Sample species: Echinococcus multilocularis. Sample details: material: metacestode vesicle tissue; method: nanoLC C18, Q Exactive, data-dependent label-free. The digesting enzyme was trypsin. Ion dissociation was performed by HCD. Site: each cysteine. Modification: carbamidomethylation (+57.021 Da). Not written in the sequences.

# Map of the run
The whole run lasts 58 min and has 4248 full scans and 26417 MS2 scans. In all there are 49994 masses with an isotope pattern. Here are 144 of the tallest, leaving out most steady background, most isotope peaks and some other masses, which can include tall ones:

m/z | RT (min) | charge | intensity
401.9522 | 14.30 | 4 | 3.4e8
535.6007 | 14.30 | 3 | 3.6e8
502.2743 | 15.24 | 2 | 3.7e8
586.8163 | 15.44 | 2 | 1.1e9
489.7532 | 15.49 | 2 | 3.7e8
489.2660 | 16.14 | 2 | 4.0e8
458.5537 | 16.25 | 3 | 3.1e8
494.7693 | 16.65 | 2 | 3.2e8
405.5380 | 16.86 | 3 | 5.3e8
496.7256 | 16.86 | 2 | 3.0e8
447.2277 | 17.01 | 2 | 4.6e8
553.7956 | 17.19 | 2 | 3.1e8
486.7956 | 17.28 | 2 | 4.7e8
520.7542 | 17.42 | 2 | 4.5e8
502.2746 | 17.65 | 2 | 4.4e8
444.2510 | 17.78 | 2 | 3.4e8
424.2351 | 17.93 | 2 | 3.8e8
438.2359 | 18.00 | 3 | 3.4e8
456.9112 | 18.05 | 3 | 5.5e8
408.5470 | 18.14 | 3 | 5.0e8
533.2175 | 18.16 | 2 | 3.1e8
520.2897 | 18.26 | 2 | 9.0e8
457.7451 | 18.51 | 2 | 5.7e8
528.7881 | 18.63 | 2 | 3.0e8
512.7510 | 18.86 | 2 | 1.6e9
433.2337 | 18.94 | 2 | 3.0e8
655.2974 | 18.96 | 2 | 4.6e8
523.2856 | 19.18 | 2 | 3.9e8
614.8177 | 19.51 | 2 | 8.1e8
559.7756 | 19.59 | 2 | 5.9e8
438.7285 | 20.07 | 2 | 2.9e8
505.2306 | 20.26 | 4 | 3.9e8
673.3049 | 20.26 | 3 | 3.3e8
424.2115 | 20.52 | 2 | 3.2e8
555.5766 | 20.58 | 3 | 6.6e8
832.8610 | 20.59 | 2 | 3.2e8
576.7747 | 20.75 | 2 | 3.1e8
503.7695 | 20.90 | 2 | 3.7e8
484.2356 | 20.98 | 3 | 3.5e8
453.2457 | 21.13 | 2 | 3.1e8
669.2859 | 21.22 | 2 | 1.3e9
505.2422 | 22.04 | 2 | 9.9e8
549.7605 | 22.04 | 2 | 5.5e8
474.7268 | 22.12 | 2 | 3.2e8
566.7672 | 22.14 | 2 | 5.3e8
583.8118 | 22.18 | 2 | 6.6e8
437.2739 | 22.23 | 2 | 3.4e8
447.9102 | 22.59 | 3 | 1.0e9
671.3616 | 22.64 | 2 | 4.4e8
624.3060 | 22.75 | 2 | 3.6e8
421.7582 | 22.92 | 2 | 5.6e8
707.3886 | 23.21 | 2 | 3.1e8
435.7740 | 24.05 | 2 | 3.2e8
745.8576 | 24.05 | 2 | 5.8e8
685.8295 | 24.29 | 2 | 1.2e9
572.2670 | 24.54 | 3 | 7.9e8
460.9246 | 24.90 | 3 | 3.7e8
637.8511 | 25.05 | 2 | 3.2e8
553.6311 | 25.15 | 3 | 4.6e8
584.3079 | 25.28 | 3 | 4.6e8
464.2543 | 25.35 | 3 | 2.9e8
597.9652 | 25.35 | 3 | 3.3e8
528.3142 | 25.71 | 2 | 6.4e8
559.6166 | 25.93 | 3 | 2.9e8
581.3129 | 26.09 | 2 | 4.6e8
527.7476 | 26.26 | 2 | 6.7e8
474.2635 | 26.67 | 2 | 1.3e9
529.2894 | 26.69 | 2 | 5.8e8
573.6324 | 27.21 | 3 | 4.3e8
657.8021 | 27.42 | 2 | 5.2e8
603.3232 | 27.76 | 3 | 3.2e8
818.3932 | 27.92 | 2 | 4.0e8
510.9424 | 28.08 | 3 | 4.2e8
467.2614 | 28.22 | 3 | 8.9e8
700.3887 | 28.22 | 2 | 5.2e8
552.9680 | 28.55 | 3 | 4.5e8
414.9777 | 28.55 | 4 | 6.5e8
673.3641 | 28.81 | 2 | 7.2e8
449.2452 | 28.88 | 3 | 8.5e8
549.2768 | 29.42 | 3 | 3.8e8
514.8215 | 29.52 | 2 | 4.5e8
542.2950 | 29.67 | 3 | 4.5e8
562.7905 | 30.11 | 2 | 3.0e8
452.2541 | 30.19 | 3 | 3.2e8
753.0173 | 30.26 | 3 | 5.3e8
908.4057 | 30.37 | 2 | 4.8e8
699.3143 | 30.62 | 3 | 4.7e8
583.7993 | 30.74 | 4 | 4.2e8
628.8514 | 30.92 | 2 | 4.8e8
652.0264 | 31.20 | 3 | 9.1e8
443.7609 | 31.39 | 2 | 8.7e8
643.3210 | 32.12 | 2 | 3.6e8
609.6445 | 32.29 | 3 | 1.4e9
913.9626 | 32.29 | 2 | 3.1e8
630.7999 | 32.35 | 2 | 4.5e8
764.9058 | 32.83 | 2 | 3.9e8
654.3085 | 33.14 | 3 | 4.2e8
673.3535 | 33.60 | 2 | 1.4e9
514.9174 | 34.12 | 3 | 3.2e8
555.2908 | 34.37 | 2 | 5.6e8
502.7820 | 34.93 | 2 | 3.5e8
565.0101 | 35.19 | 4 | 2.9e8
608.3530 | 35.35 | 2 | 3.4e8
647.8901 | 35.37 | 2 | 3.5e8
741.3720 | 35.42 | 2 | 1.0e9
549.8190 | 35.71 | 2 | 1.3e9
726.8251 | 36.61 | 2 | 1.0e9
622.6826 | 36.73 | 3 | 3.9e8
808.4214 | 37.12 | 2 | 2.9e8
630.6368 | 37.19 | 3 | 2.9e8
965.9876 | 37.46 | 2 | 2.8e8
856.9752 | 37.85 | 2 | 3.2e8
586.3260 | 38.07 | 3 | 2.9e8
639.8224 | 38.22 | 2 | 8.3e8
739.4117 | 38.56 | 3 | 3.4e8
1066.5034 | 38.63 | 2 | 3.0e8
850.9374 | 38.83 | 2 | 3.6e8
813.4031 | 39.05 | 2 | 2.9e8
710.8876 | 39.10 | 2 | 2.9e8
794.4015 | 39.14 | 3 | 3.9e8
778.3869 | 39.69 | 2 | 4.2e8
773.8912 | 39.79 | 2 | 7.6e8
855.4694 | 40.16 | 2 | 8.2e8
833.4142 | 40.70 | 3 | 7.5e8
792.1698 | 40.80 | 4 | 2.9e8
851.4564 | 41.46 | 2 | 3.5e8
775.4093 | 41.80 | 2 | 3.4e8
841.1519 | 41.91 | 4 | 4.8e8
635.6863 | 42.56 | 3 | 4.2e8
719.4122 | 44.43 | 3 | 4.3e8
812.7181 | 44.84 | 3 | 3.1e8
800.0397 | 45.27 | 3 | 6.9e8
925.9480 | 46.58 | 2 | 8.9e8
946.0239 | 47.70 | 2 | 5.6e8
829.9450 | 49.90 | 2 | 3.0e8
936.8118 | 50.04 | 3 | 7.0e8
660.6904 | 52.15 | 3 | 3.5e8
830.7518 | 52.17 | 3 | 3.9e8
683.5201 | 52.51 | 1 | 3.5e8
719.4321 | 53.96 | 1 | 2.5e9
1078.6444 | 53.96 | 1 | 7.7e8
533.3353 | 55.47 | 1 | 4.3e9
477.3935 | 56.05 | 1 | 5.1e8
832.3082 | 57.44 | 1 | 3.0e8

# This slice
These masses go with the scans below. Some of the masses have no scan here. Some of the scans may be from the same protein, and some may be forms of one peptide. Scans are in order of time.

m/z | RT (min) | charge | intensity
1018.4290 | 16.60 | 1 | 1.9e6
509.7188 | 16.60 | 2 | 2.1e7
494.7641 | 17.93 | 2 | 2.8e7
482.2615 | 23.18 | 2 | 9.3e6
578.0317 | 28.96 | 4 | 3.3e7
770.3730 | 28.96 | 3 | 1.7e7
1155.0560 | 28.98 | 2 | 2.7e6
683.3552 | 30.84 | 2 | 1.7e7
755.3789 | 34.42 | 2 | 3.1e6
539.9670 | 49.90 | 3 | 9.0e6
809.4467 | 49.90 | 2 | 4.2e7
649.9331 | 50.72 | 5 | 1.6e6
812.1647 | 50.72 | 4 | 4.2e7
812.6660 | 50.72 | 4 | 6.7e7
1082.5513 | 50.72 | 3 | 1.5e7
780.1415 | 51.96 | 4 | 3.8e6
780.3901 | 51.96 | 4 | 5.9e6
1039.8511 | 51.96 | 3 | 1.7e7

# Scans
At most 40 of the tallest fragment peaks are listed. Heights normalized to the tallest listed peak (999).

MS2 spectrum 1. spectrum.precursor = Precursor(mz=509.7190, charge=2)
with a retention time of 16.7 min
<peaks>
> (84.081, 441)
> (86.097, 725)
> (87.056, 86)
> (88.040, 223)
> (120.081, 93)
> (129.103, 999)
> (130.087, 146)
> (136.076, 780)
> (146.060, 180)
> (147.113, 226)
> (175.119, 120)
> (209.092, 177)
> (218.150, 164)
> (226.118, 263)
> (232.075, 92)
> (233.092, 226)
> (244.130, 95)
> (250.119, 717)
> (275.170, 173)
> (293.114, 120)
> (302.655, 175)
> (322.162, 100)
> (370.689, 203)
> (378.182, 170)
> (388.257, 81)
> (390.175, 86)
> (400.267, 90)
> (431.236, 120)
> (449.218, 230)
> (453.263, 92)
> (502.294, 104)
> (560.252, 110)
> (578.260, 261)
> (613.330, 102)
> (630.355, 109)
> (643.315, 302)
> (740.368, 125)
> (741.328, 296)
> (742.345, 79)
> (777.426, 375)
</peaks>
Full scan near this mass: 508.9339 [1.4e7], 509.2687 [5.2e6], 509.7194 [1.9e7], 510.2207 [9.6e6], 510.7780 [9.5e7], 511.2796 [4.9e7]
Rank 1: NYYEACAK [99%]
Protein: Endophilin B1 (EmuJ_000550800, A0A068Y7A4)
Fragment ions: imm. K-NH3 at 84.081 | a1 at 87.056 | y1-H2O at 129.103 | y1-NH3 at 130.087 | imm. Y at 136.076 | y1 at 147.113 | y2 at 218.150 | a2 at 250.119 | y3 at 378.182 | y4 at 449.218 | y5-H2O at 560.252 | y5 at 578.260 | y6 at 741.328

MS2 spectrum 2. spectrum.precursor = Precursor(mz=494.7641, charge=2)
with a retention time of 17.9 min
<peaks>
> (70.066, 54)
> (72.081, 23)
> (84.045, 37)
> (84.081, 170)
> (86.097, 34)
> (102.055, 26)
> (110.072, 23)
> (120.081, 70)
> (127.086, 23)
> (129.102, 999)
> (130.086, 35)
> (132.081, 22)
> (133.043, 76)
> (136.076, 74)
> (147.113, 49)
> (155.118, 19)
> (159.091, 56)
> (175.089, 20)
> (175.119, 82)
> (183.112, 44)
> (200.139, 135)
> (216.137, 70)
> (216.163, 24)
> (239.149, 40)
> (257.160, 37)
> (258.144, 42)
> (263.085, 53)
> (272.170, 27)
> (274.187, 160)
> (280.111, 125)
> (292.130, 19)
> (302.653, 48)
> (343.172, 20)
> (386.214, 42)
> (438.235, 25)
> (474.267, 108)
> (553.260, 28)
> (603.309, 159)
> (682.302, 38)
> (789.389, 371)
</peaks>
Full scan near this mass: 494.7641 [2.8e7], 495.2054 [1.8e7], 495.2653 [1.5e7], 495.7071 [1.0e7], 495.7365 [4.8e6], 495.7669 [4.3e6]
Rank 1: AKWEAEVR [99%]
Protein: Endophilin B1 (EmuJ_000550800, A0A068Y7A4)
Fragment ions: imm. V at 72.081 | imm. E-H2O at 84.045 | imm. K-NH3 at 84.081 | imm. E at 102.055 | imm. W at 159.091 | y1 at 175.119 | b2-NH3 at 183.112 | b2 at 200.139 | y2-NH3 at 257.160 | y2 at 274.187 | b3 at 386.214 | y4 at 474.267 | y5 at 603.309 | y6 at 789.389

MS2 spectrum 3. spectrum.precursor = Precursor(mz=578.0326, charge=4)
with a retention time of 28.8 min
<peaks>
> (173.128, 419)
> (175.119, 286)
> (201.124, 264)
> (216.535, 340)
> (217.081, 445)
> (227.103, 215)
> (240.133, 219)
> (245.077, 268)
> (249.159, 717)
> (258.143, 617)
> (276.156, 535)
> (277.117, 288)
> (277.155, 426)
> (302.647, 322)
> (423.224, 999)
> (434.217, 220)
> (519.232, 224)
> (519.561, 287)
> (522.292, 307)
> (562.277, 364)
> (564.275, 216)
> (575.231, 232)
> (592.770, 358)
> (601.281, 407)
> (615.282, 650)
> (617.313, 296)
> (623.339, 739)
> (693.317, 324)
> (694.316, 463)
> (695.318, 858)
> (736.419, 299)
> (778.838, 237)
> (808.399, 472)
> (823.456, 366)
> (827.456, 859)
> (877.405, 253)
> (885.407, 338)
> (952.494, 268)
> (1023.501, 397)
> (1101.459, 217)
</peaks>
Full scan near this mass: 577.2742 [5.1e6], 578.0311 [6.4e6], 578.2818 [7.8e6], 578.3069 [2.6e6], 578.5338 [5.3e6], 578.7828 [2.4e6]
Rank 1: KDESDFDRVHQESLTVFEK [99%]
Protein: Endophilin B1 (EmuJ_000550800, A0A068Y7A4)
Fragment ions: b2-NH3 at 227.103 | y2-H2O at 258.143 | y2 at 276.156 | y3 at 423.224 | y4 at 522.292 | b5 at 575.231 | b10²⁺ at 615.282 | y15³⁺ at 617.313 | y5 at 623.339 | y6 at 736.419 | b13-NH3²⁺ at 778.838 | y7 at 823.456 | b15-H2O²⁺ at 885.407 | y8 at 952.494

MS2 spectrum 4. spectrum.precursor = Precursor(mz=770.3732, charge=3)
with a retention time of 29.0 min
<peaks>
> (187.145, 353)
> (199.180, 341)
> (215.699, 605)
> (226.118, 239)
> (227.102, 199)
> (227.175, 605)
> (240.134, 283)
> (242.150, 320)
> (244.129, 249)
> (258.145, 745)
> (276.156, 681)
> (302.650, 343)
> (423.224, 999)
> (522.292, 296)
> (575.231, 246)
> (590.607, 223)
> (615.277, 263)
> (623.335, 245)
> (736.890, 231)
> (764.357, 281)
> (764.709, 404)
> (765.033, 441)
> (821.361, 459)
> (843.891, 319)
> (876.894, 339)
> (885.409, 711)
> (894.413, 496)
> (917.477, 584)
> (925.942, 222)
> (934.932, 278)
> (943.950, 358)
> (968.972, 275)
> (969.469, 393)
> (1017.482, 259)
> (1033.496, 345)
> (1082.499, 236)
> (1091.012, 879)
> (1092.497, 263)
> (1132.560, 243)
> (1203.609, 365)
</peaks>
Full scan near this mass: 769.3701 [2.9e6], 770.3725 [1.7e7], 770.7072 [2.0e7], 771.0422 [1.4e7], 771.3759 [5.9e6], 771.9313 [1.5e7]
Same neutral mass as scan 3, at another charge and at about the same time. The peaks in common include scan 3's b5, b10²⁺, y2, y3, y4 and y5.
Rank 1: KDESDFDRVHQESLTVFEK [99%]
Protein: Endophilin B1 (EmuJ_000550800, A0A068Y7A4)
Fragment ions: b2-H2O at 226.118 | b2-NH3 at 227.102 | b2 at 244.129 | y2-H2O at 258.145 | y2 at 276.156 | y3 at 423.224 | y4 at 522.292 | b5 at 575.231 | b10²⁺ at 615.277 | y5 at 623.335 | y12²⁺ at 736.890 | b14²⁺ at 843.891 | b15-H2O²⁺ at 885.409 | b15²⁺ at 894.413 | b16²⁺ at 943.950 | y16²⁺ at 968.972 | y16²⁺ isotope at 969.469 | b17²⁺ at 1017.482 | y17²⁺ at 1033.496 | y18-NH3²⁺ at 1082.499 | y18²⁺ at 1091.012 | b9 at 1092.497

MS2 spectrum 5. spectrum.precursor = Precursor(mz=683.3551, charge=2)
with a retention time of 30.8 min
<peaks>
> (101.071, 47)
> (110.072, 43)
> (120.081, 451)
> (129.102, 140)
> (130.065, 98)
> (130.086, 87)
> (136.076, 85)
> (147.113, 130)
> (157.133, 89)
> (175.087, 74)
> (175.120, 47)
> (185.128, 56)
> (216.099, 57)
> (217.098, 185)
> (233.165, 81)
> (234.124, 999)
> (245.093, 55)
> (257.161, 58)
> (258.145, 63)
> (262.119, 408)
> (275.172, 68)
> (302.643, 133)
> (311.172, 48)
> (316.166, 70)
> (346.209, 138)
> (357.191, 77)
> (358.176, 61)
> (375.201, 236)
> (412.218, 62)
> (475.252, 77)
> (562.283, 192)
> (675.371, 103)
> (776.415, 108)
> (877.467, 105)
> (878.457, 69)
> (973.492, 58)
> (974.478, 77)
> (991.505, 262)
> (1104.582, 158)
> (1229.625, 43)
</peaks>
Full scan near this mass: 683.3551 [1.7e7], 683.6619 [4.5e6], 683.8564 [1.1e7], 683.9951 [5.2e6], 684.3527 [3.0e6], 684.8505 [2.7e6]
Rank 1: NFLNTTLSEAQK [99%]
Protein: Endophilin B1 (EmuJ_000550800, A0A068Y7A4)
Fragment ions: imm. Q at 101.071 | imm. F at 120.081 | y1-H2O at 129.102 | y1-NH3 at 130.086 | y1 at 147.113 | internal-NT at 216.099 | a2 at 234.124 | b2-NH3 at 245.093 | y2-H2O at 257.161 | y2-NH3 at 258.145 | b2 at 262.119 | y2 at 275.172 | y3 at 346.209 | b3-H2O at 357.191 | b3-NH3 at 358.176 | b3 at 375.201 | y4 at 475.252 | y5 at 562.283 | y6 at 675.371 | y7 at 776.415 | y8 at 877.467 | y9-H2O at 973.492 | y9-NH3 at 974.478 | y9 at 991.505 | y10 at 1104.582

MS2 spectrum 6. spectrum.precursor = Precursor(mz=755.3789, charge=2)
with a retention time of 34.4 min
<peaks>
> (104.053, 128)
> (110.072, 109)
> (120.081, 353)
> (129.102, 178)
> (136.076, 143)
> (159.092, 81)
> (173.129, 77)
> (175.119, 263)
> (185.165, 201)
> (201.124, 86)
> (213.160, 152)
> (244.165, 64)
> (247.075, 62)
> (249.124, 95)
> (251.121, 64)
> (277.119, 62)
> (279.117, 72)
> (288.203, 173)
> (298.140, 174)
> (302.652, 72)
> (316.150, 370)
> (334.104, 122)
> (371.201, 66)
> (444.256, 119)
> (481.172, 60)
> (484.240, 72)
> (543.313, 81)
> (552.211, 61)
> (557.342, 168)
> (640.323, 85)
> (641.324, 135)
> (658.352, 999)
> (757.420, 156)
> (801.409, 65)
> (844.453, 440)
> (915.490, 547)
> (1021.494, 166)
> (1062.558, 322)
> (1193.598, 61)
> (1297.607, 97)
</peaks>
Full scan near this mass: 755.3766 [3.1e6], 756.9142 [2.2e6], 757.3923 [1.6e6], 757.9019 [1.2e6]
Rank 1: ISDMFASVPGSEIR picked at isotope +1 [90%]
Protein: High temperature induced dauer formation protein (EmuJ_000046600, A0A087VXA6)
Fragment ions: imm. M at 104.053 | imm. F at 120.081 | a2 at 173.129 | y1 at 175.119 | b2 at 201.124 | internal-DM at 247.075 | internal-MF-CO at 251.121 | internal-MF at 279.117 | y2 at 288.203 | b3-H2O at 298.140 | b3 at 316.150 | internal-SDM at 334.104 | internal-SDMF at 481.172 | internal-PGSEI at 484.240 | y6-NH3 at 641.324 | y6 at 658.352 | y7 at 757.420 | y8 at 844.453 | y9 at 915.490 | y10 at 1062.558 | y11 at 1193.598
Probable second peptide in the scan: IVFEGYEDLPTAR (2+), giving b2 at 213.160 | y4 at 444.256 | y5 at 557.342 | y7 at 801.409 | y9 at 1021.494 | y11 at 1297.607

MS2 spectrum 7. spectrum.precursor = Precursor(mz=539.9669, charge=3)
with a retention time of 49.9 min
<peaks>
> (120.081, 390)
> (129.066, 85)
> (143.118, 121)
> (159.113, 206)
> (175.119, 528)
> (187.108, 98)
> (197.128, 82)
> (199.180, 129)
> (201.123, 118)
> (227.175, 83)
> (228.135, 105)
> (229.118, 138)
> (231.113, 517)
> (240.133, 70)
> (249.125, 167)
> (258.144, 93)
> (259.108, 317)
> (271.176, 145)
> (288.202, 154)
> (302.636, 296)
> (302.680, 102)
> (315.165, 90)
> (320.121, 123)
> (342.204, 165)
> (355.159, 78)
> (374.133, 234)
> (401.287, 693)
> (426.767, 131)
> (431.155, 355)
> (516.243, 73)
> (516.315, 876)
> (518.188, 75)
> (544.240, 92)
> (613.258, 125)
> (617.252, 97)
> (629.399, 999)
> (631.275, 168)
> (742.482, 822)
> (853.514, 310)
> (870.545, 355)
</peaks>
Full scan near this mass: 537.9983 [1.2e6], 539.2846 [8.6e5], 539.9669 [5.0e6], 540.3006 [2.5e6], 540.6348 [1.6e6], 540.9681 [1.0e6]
Rank 1: EFDGLSVQLLDLIR [99%]
Protein: Endophilin B1 (EmuJ_000550800, A0A068Y7A4)
Fragment ions: imm. F at 120.081 | internal-SV-CO at 159.113 | y1 at 175.119 | internal-SV at 187.108 | internal-LL-CO at 199.180 | internal-LS at 201.123 | internal-LL at 227.175 | internal-VQ at 228.135 | internal-LD at 229.118 | internal-GLS-H2O at 240.133 | a2 at 249.125 | internal-GLS at 258.144 | b2-H2O at 259.108 | y2-NH3 at 271.176 | y2 at 288.202 | internal-SVQ at 315.165 | internal-LLD at 342.204 | b3-H2O at 374.133 | y3 at 401.287 | y7-H2O²⁺ at 426.767 | b4-H2O at 431.155 | y4 at 516.315 | b5-H2O at 544.240 | y5 at 629.399 | b6-H2O at 631.275 | y6 at 742.482 | y7-NH3 at 853.514 | y7 at 870.545

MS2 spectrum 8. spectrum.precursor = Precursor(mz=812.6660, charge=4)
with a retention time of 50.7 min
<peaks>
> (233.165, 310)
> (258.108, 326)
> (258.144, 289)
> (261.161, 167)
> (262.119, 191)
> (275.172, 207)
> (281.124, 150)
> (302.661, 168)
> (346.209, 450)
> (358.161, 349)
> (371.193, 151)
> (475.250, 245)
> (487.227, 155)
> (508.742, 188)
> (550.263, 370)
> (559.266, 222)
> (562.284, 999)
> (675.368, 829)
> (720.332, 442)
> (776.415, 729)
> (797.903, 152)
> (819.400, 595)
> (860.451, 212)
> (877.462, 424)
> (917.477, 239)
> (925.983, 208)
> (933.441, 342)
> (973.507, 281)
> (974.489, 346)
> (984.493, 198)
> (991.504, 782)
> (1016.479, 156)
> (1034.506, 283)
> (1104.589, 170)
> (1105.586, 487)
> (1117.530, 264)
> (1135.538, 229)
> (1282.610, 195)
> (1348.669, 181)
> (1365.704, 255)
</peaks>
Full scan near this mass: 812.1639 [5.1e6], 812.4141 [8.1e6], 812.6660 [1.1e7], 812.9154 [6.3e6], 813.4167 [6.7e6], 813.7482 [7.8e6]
Rank 1: KNFNSEVNTTFIEDLKNFLNTTLSEAQK picked at isotope +2 [99%]
Protein: Endophilin B1 (EmuJ_000550800, A0A068Y7A4)
Fragment ions: internal-FI-CO at 233.165 | y2-NH3 at 258.144 | internal-FI at 261.161 | internal-NF at 262.119 | y2 at 275.172 | y3 at 346.209 | internal-IED at 358.161 | y4 at 475.250 | b4-NH3 at 487.227 | b9-H2O²⁺ at 508.742 | b10-H2O²⁺ at 559.266 | y5 at 562.284 | y6 at 675.368 | b6 at 720.332 | y7 at 776.415 | b7 at 819.400 | y8 at 877.462 | y16²⁺ at 925.983 | b8 at 933.441 | y9 at 991.504 | b9-H2O at 1016.479 | y10 at 1104.589 | y10 isotope at 1105.586 | b10-H2O at 1117.530 | b10 at 1135.538 | b11 at 1282.610 | y12-NH3 at 1348.669 | y12 at 1365.704

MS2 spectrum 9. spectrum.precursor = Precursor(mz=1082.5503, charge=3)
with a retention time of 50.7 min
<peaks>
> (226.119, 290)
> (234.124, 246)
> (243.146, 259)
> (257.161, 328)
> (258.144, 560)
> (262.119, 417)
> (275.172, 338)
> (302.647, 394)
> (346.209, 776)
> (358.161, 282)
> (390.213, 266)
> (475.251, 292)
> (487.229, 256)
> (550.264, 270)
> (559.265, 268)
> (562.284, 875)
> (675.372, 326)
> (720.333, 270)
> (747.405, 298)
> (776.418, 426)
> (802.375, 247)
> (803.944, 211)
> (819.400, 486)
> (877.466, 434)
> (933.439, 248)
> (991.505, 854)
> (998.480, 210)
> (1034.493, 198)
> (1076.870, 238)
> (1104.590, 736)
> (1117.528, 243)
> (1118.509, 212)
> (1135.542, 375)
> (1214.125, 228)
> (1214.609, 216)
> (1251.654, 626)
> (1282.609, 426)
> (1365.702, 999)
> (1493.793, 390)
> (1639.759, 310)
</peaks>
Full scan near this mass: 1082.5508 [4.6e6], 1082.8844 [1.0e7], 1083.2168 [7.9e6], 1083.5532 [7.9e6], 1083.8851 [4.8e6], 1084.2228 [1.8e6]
Against scan 5, the neutral mass is about 1879.93 Da heavier. The peaks in common include that scan's y3, y4, y5, y6, y7, y8, y9 and y10.
Rank 1: KNFNSEVNTTFIEDLKNFLNTTLSEAQK [99%]
Protein: Endophilin B1 (EmuJ_000550800, A0A068Y7A4)
Fragment ions: b2-NH3 at 226.119 | internal-NF-CO at 234.124 | b2 at 243.146 | y2-H2O at 257.161 | y2-NH3 at 258.144 | internal-NF at 262.119 | y2 at 275.172 | y3 at 346.209 | internal-IED at 358.161 | b3 at 390.213 | y4 at 475.251 | b4-NH3 at 487.229 | b10-H2O²⁺ at 559.265 | y5 at 562.284 | y6 at 675.372 | b6 at 720.333 | y13²⁺ at 747.405 | y7 at 776.418 | b7-NH3 at 802.375 | y14²⁺ at 803.944 | b7 at 819.400 | y8 at 877.466 | b8 at 933.439 | y9 at 991.505 | b9 at 1034.493 | prec-NH3³⁺ at 1076.870 | y10 at 1104.590 | b10-H2O at 1117.528 | b10-NH3 at 1118.509 | b10 at 1135.542 | y21²⁺ at 1214.125 | y11 at 1251.654 | b11 at 1282.609 | y12 at 1365.702 | y13 at 1493.793 | b14 at 1639.759

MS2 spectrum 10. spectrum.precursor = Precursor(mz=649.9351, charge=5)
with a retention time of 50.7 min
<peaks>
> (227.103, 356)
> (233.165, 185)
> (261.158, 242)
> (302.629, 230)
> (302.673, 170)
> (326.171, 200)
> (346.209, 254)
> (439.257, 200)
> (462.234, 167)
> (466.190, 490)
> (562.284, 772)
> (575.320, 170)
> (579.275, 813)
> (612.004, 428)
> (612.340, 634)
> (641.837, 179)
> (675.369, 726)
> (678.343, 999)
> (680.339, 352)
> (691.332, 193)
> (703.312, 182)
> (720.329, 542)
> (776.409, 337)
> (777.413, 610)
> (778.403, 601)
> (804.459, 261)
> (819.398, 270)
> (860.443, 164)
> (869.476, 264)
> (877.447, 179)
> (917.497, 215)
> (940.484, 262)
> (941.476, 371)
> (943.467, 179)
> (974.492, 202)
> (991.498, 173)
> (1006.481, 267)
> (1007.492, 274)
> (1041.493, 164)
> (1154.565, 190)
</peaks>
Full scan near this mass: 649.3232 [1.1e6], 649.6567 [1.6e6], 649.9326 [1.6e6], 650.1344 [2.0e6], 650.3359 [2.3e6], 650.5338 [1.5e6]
Same neutral mass as scan 9, at another charge and at about the same time. Recurring here: scan 9's b6, b7, y3, y5, y6, y7, y8 and y9.
Rank 1: KNFNSEVNTTFIEDLKNFLNTTLSEAQK [90%]
Protein: Endophilin B1 (EmuJ_000550800, A0A068Y7A4)
Fragment ions: y3 at 346.209 | y5 at 562.284 | y6 at 675.369 | b6-NH3 at 703.312 | b6 at 720.329 | y7 at 776.409 | b7 at 819.398 | y8-NH3 at 860.443 | y8 at 877.447 | y9-NH3 at 974.492 | y9 at 991.498
Probable second peptide in the scan: YGIQITDSQYVVLCMR (3+), giving b4 at 462.234 | y3 at 466.190 | b5 at 575.320 | y4 at 579.275 | y5 at 678.343 | y6 at 777.413 | b9 at 1006.481

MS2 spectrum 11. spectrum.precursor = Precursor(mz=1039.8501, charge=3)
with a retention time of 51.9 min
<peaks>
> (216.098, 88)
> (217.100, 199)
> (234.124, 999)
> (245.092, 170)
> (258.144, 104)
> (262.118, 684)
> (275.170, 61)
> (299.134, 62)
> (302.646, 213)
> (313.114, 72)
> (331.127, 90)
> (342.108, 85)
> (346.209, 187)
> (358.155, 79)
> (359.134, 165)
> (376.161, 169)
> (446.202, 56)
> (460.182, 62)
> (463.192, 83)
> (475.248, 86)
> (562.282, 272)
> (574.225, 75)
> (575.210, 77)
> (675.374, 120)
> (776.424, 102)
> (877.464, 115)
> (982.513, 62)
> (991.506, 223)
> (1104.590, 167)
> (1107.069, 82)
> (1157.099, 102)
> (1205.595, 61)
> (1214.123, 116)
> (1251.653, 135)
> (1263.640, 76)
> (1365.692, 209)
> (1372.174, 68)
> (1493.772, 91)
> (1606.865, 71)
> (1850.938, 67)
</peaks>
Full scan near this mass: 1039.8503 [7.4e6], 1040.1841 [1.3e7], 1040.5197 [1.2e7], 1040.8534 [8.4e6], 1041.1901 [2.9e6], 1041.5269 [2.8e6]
Against scan 9, this peptide measures about 128.10 Da lighter. Recurring here: that scan's y7, y8, y9, y10, y11, y12, y13 and y21²⁺. Moved by the same mass: scan 9's b3 to 262.118 (b2 here).
Rank 1: NFNSEVNTTFIEDLKNFLNTTLSEAQK [99%]
Protein: Endophilin B1 (EmuJ_000550800, A0A068Y7A4)
Fragment ions: internal-NT at 216.098 | a2 at 234.124 | b2-NH3 at 245.092 | y2-NH3 at 258.144 | b2 at 262.118 | y2 at 275.170 | y3 at 346.209 | b3-H2O at 358.155 | b3-NH3 at 359.134 | b3 at 376.161 | b4 at 463.192 | y4 at 475.248 | y5 at 562.282 | b5-H2O at 574.225 | b5-NH3 at 575.210 | y6 at 675.374 | y7 at 776.424 | y8 at 877.464 | y17²⁺ at 982.513 | y9 at 991.506 | y10 at 1104.590 | y20²⁺ at 1157.099 | y21-NH3²⁺ at 1205.595 | y21²⁺ at 1214.123 | y11 at 1251.653 | y22²⁺ at 1263.640 | y12 at 1365.692 | y13 at 1493.772 | y14 at 1606.865 | y16 at 1850.938

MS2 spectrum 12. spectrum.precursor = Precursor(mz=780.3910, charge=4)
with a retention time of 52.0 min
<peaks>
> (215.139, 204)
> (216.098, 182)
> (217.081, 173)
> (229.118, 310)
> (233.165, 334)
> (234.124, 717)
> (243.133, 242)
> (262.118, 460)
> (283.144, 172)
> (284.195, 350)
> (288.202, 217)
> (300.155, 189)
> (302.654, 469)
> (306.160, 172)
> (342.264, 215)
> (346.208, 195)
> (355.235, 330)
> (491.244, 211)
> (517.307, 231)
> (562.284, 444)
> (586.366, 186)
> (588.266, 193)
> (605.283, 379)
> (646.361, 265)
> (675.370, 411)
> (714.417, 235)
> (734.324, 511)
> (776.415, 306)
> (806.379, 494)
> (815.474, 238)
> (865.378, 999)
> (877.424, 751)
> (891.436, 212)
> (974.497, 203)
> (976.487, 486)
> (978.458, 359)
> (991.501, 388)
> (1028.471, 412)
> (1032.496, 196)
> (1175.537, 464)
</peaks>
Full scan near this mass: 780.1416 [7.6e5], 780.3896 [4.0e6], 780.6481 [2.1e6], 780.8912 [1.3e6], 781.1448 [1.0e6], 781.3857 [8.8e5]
Rank 1: NFNSEVNTTFIEDLKNFLNTTLSEAQK picked at isotope +1 [55%]
Protein: Endophilin B1 (EmuJ_000550800, A0A068Y7A4), if the peptide is right
Fragment ions: a2 at 234.124 | b2 at 262.118 | y3 at 346.208 | y5 at 562.284 | y6 at 675.370 | y7 at 776.415 | y9 at 991.501

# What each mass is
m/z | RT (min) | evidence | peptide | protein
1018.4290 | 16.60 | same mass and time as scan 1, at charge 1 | NYYEACAK | Endophilin B1 (A0A068Y7A4)
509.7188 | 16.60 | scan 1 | NYYEACAK | Endophilin B1 (A0A068Y7A4)
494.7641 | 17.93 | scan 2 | AKWEAEVR | Endophilin B1 (A0A068Y7A4)
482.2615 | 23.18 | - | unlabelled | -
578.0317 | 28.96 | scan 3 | KDESDFDRVHQESLTVFEK | Endophilin B1 (A0A068Y7A4)
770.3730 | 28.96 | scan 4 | KDESDFDRVHQESLTVFEK | Endophilin B1 (A0A068Y7A4)
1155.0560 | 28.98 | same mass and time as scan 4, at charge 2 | KDESDFDRVHQESLTVFEK | Endophilin B1 (A0A068Y7A4)
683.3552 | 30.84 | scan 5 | NFLNTTLSEAQK | Endophilin B1 (A0A068Y7A4)
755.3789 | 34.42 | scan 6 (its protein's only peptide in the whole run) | ISDMFASVPGSEIR picked at isotope +1 | High temperature induced dauer formation protein (A0A087VXA6) (rests on one peptide)
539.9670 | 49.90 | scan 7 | EFDGLSVQLLDLIR | Endophilin B1 (A0A068Y7A4)
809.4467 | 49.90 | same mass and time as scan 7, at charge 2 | EFDGLSVQLLDLIR | Endophilin B1 (A0A068Y7A4)
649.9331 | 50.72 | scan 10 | KNFNSEVNTTFIEDLKNFLNTTLSEAQK | Endophilin B1 (A0A068Y7A4)
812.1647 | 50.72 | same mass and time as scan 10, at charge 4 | KNFNSEVNTTFIEDLKNFLNTTLSEAQK | Endophilin B1 (A0A068Y7A4)
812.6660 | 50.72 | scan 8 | KNFNSEVNTTFIEDLKNFLNTTLSEAQK picked at isotope +2 | Endophilin B1 (A0A068Y7A4)
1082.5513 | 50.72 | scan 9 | KNFNSEVNTTFIEDLKNFLNTTLSEAQK | Endophilin B1 (A0A068Y7A4)
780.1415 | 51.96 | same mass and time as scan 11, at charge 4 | NFNSEVNTTFIEDLKNFLNTTLSEAQK | Endophilin B1 (A0A068Y7A4)
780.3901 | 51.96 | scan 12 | NFNSEVNTTFIEDLKNFLNTTLSEAQK picked at isotope +1 (uncertain) | Endophilin B1 (A0A068Y7A4), if the peptide is right
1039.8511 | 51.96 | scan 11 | NFNSEVNTTFIEDLKNFLNTTLSEAQK | Endophilin B1 (A0A068Y7A4)

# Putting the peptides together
- Scans 1, 2, 3, 4, 5, 7, 8, 9, 10 and 11: 7 peptides of Endophilin B1 (EmuJ_000550800, A0A068Y7A4). These scans cover residues 134-161, 190-216, 220-233 and 237-244 of its 252 residues. Scan 12 may belong here too.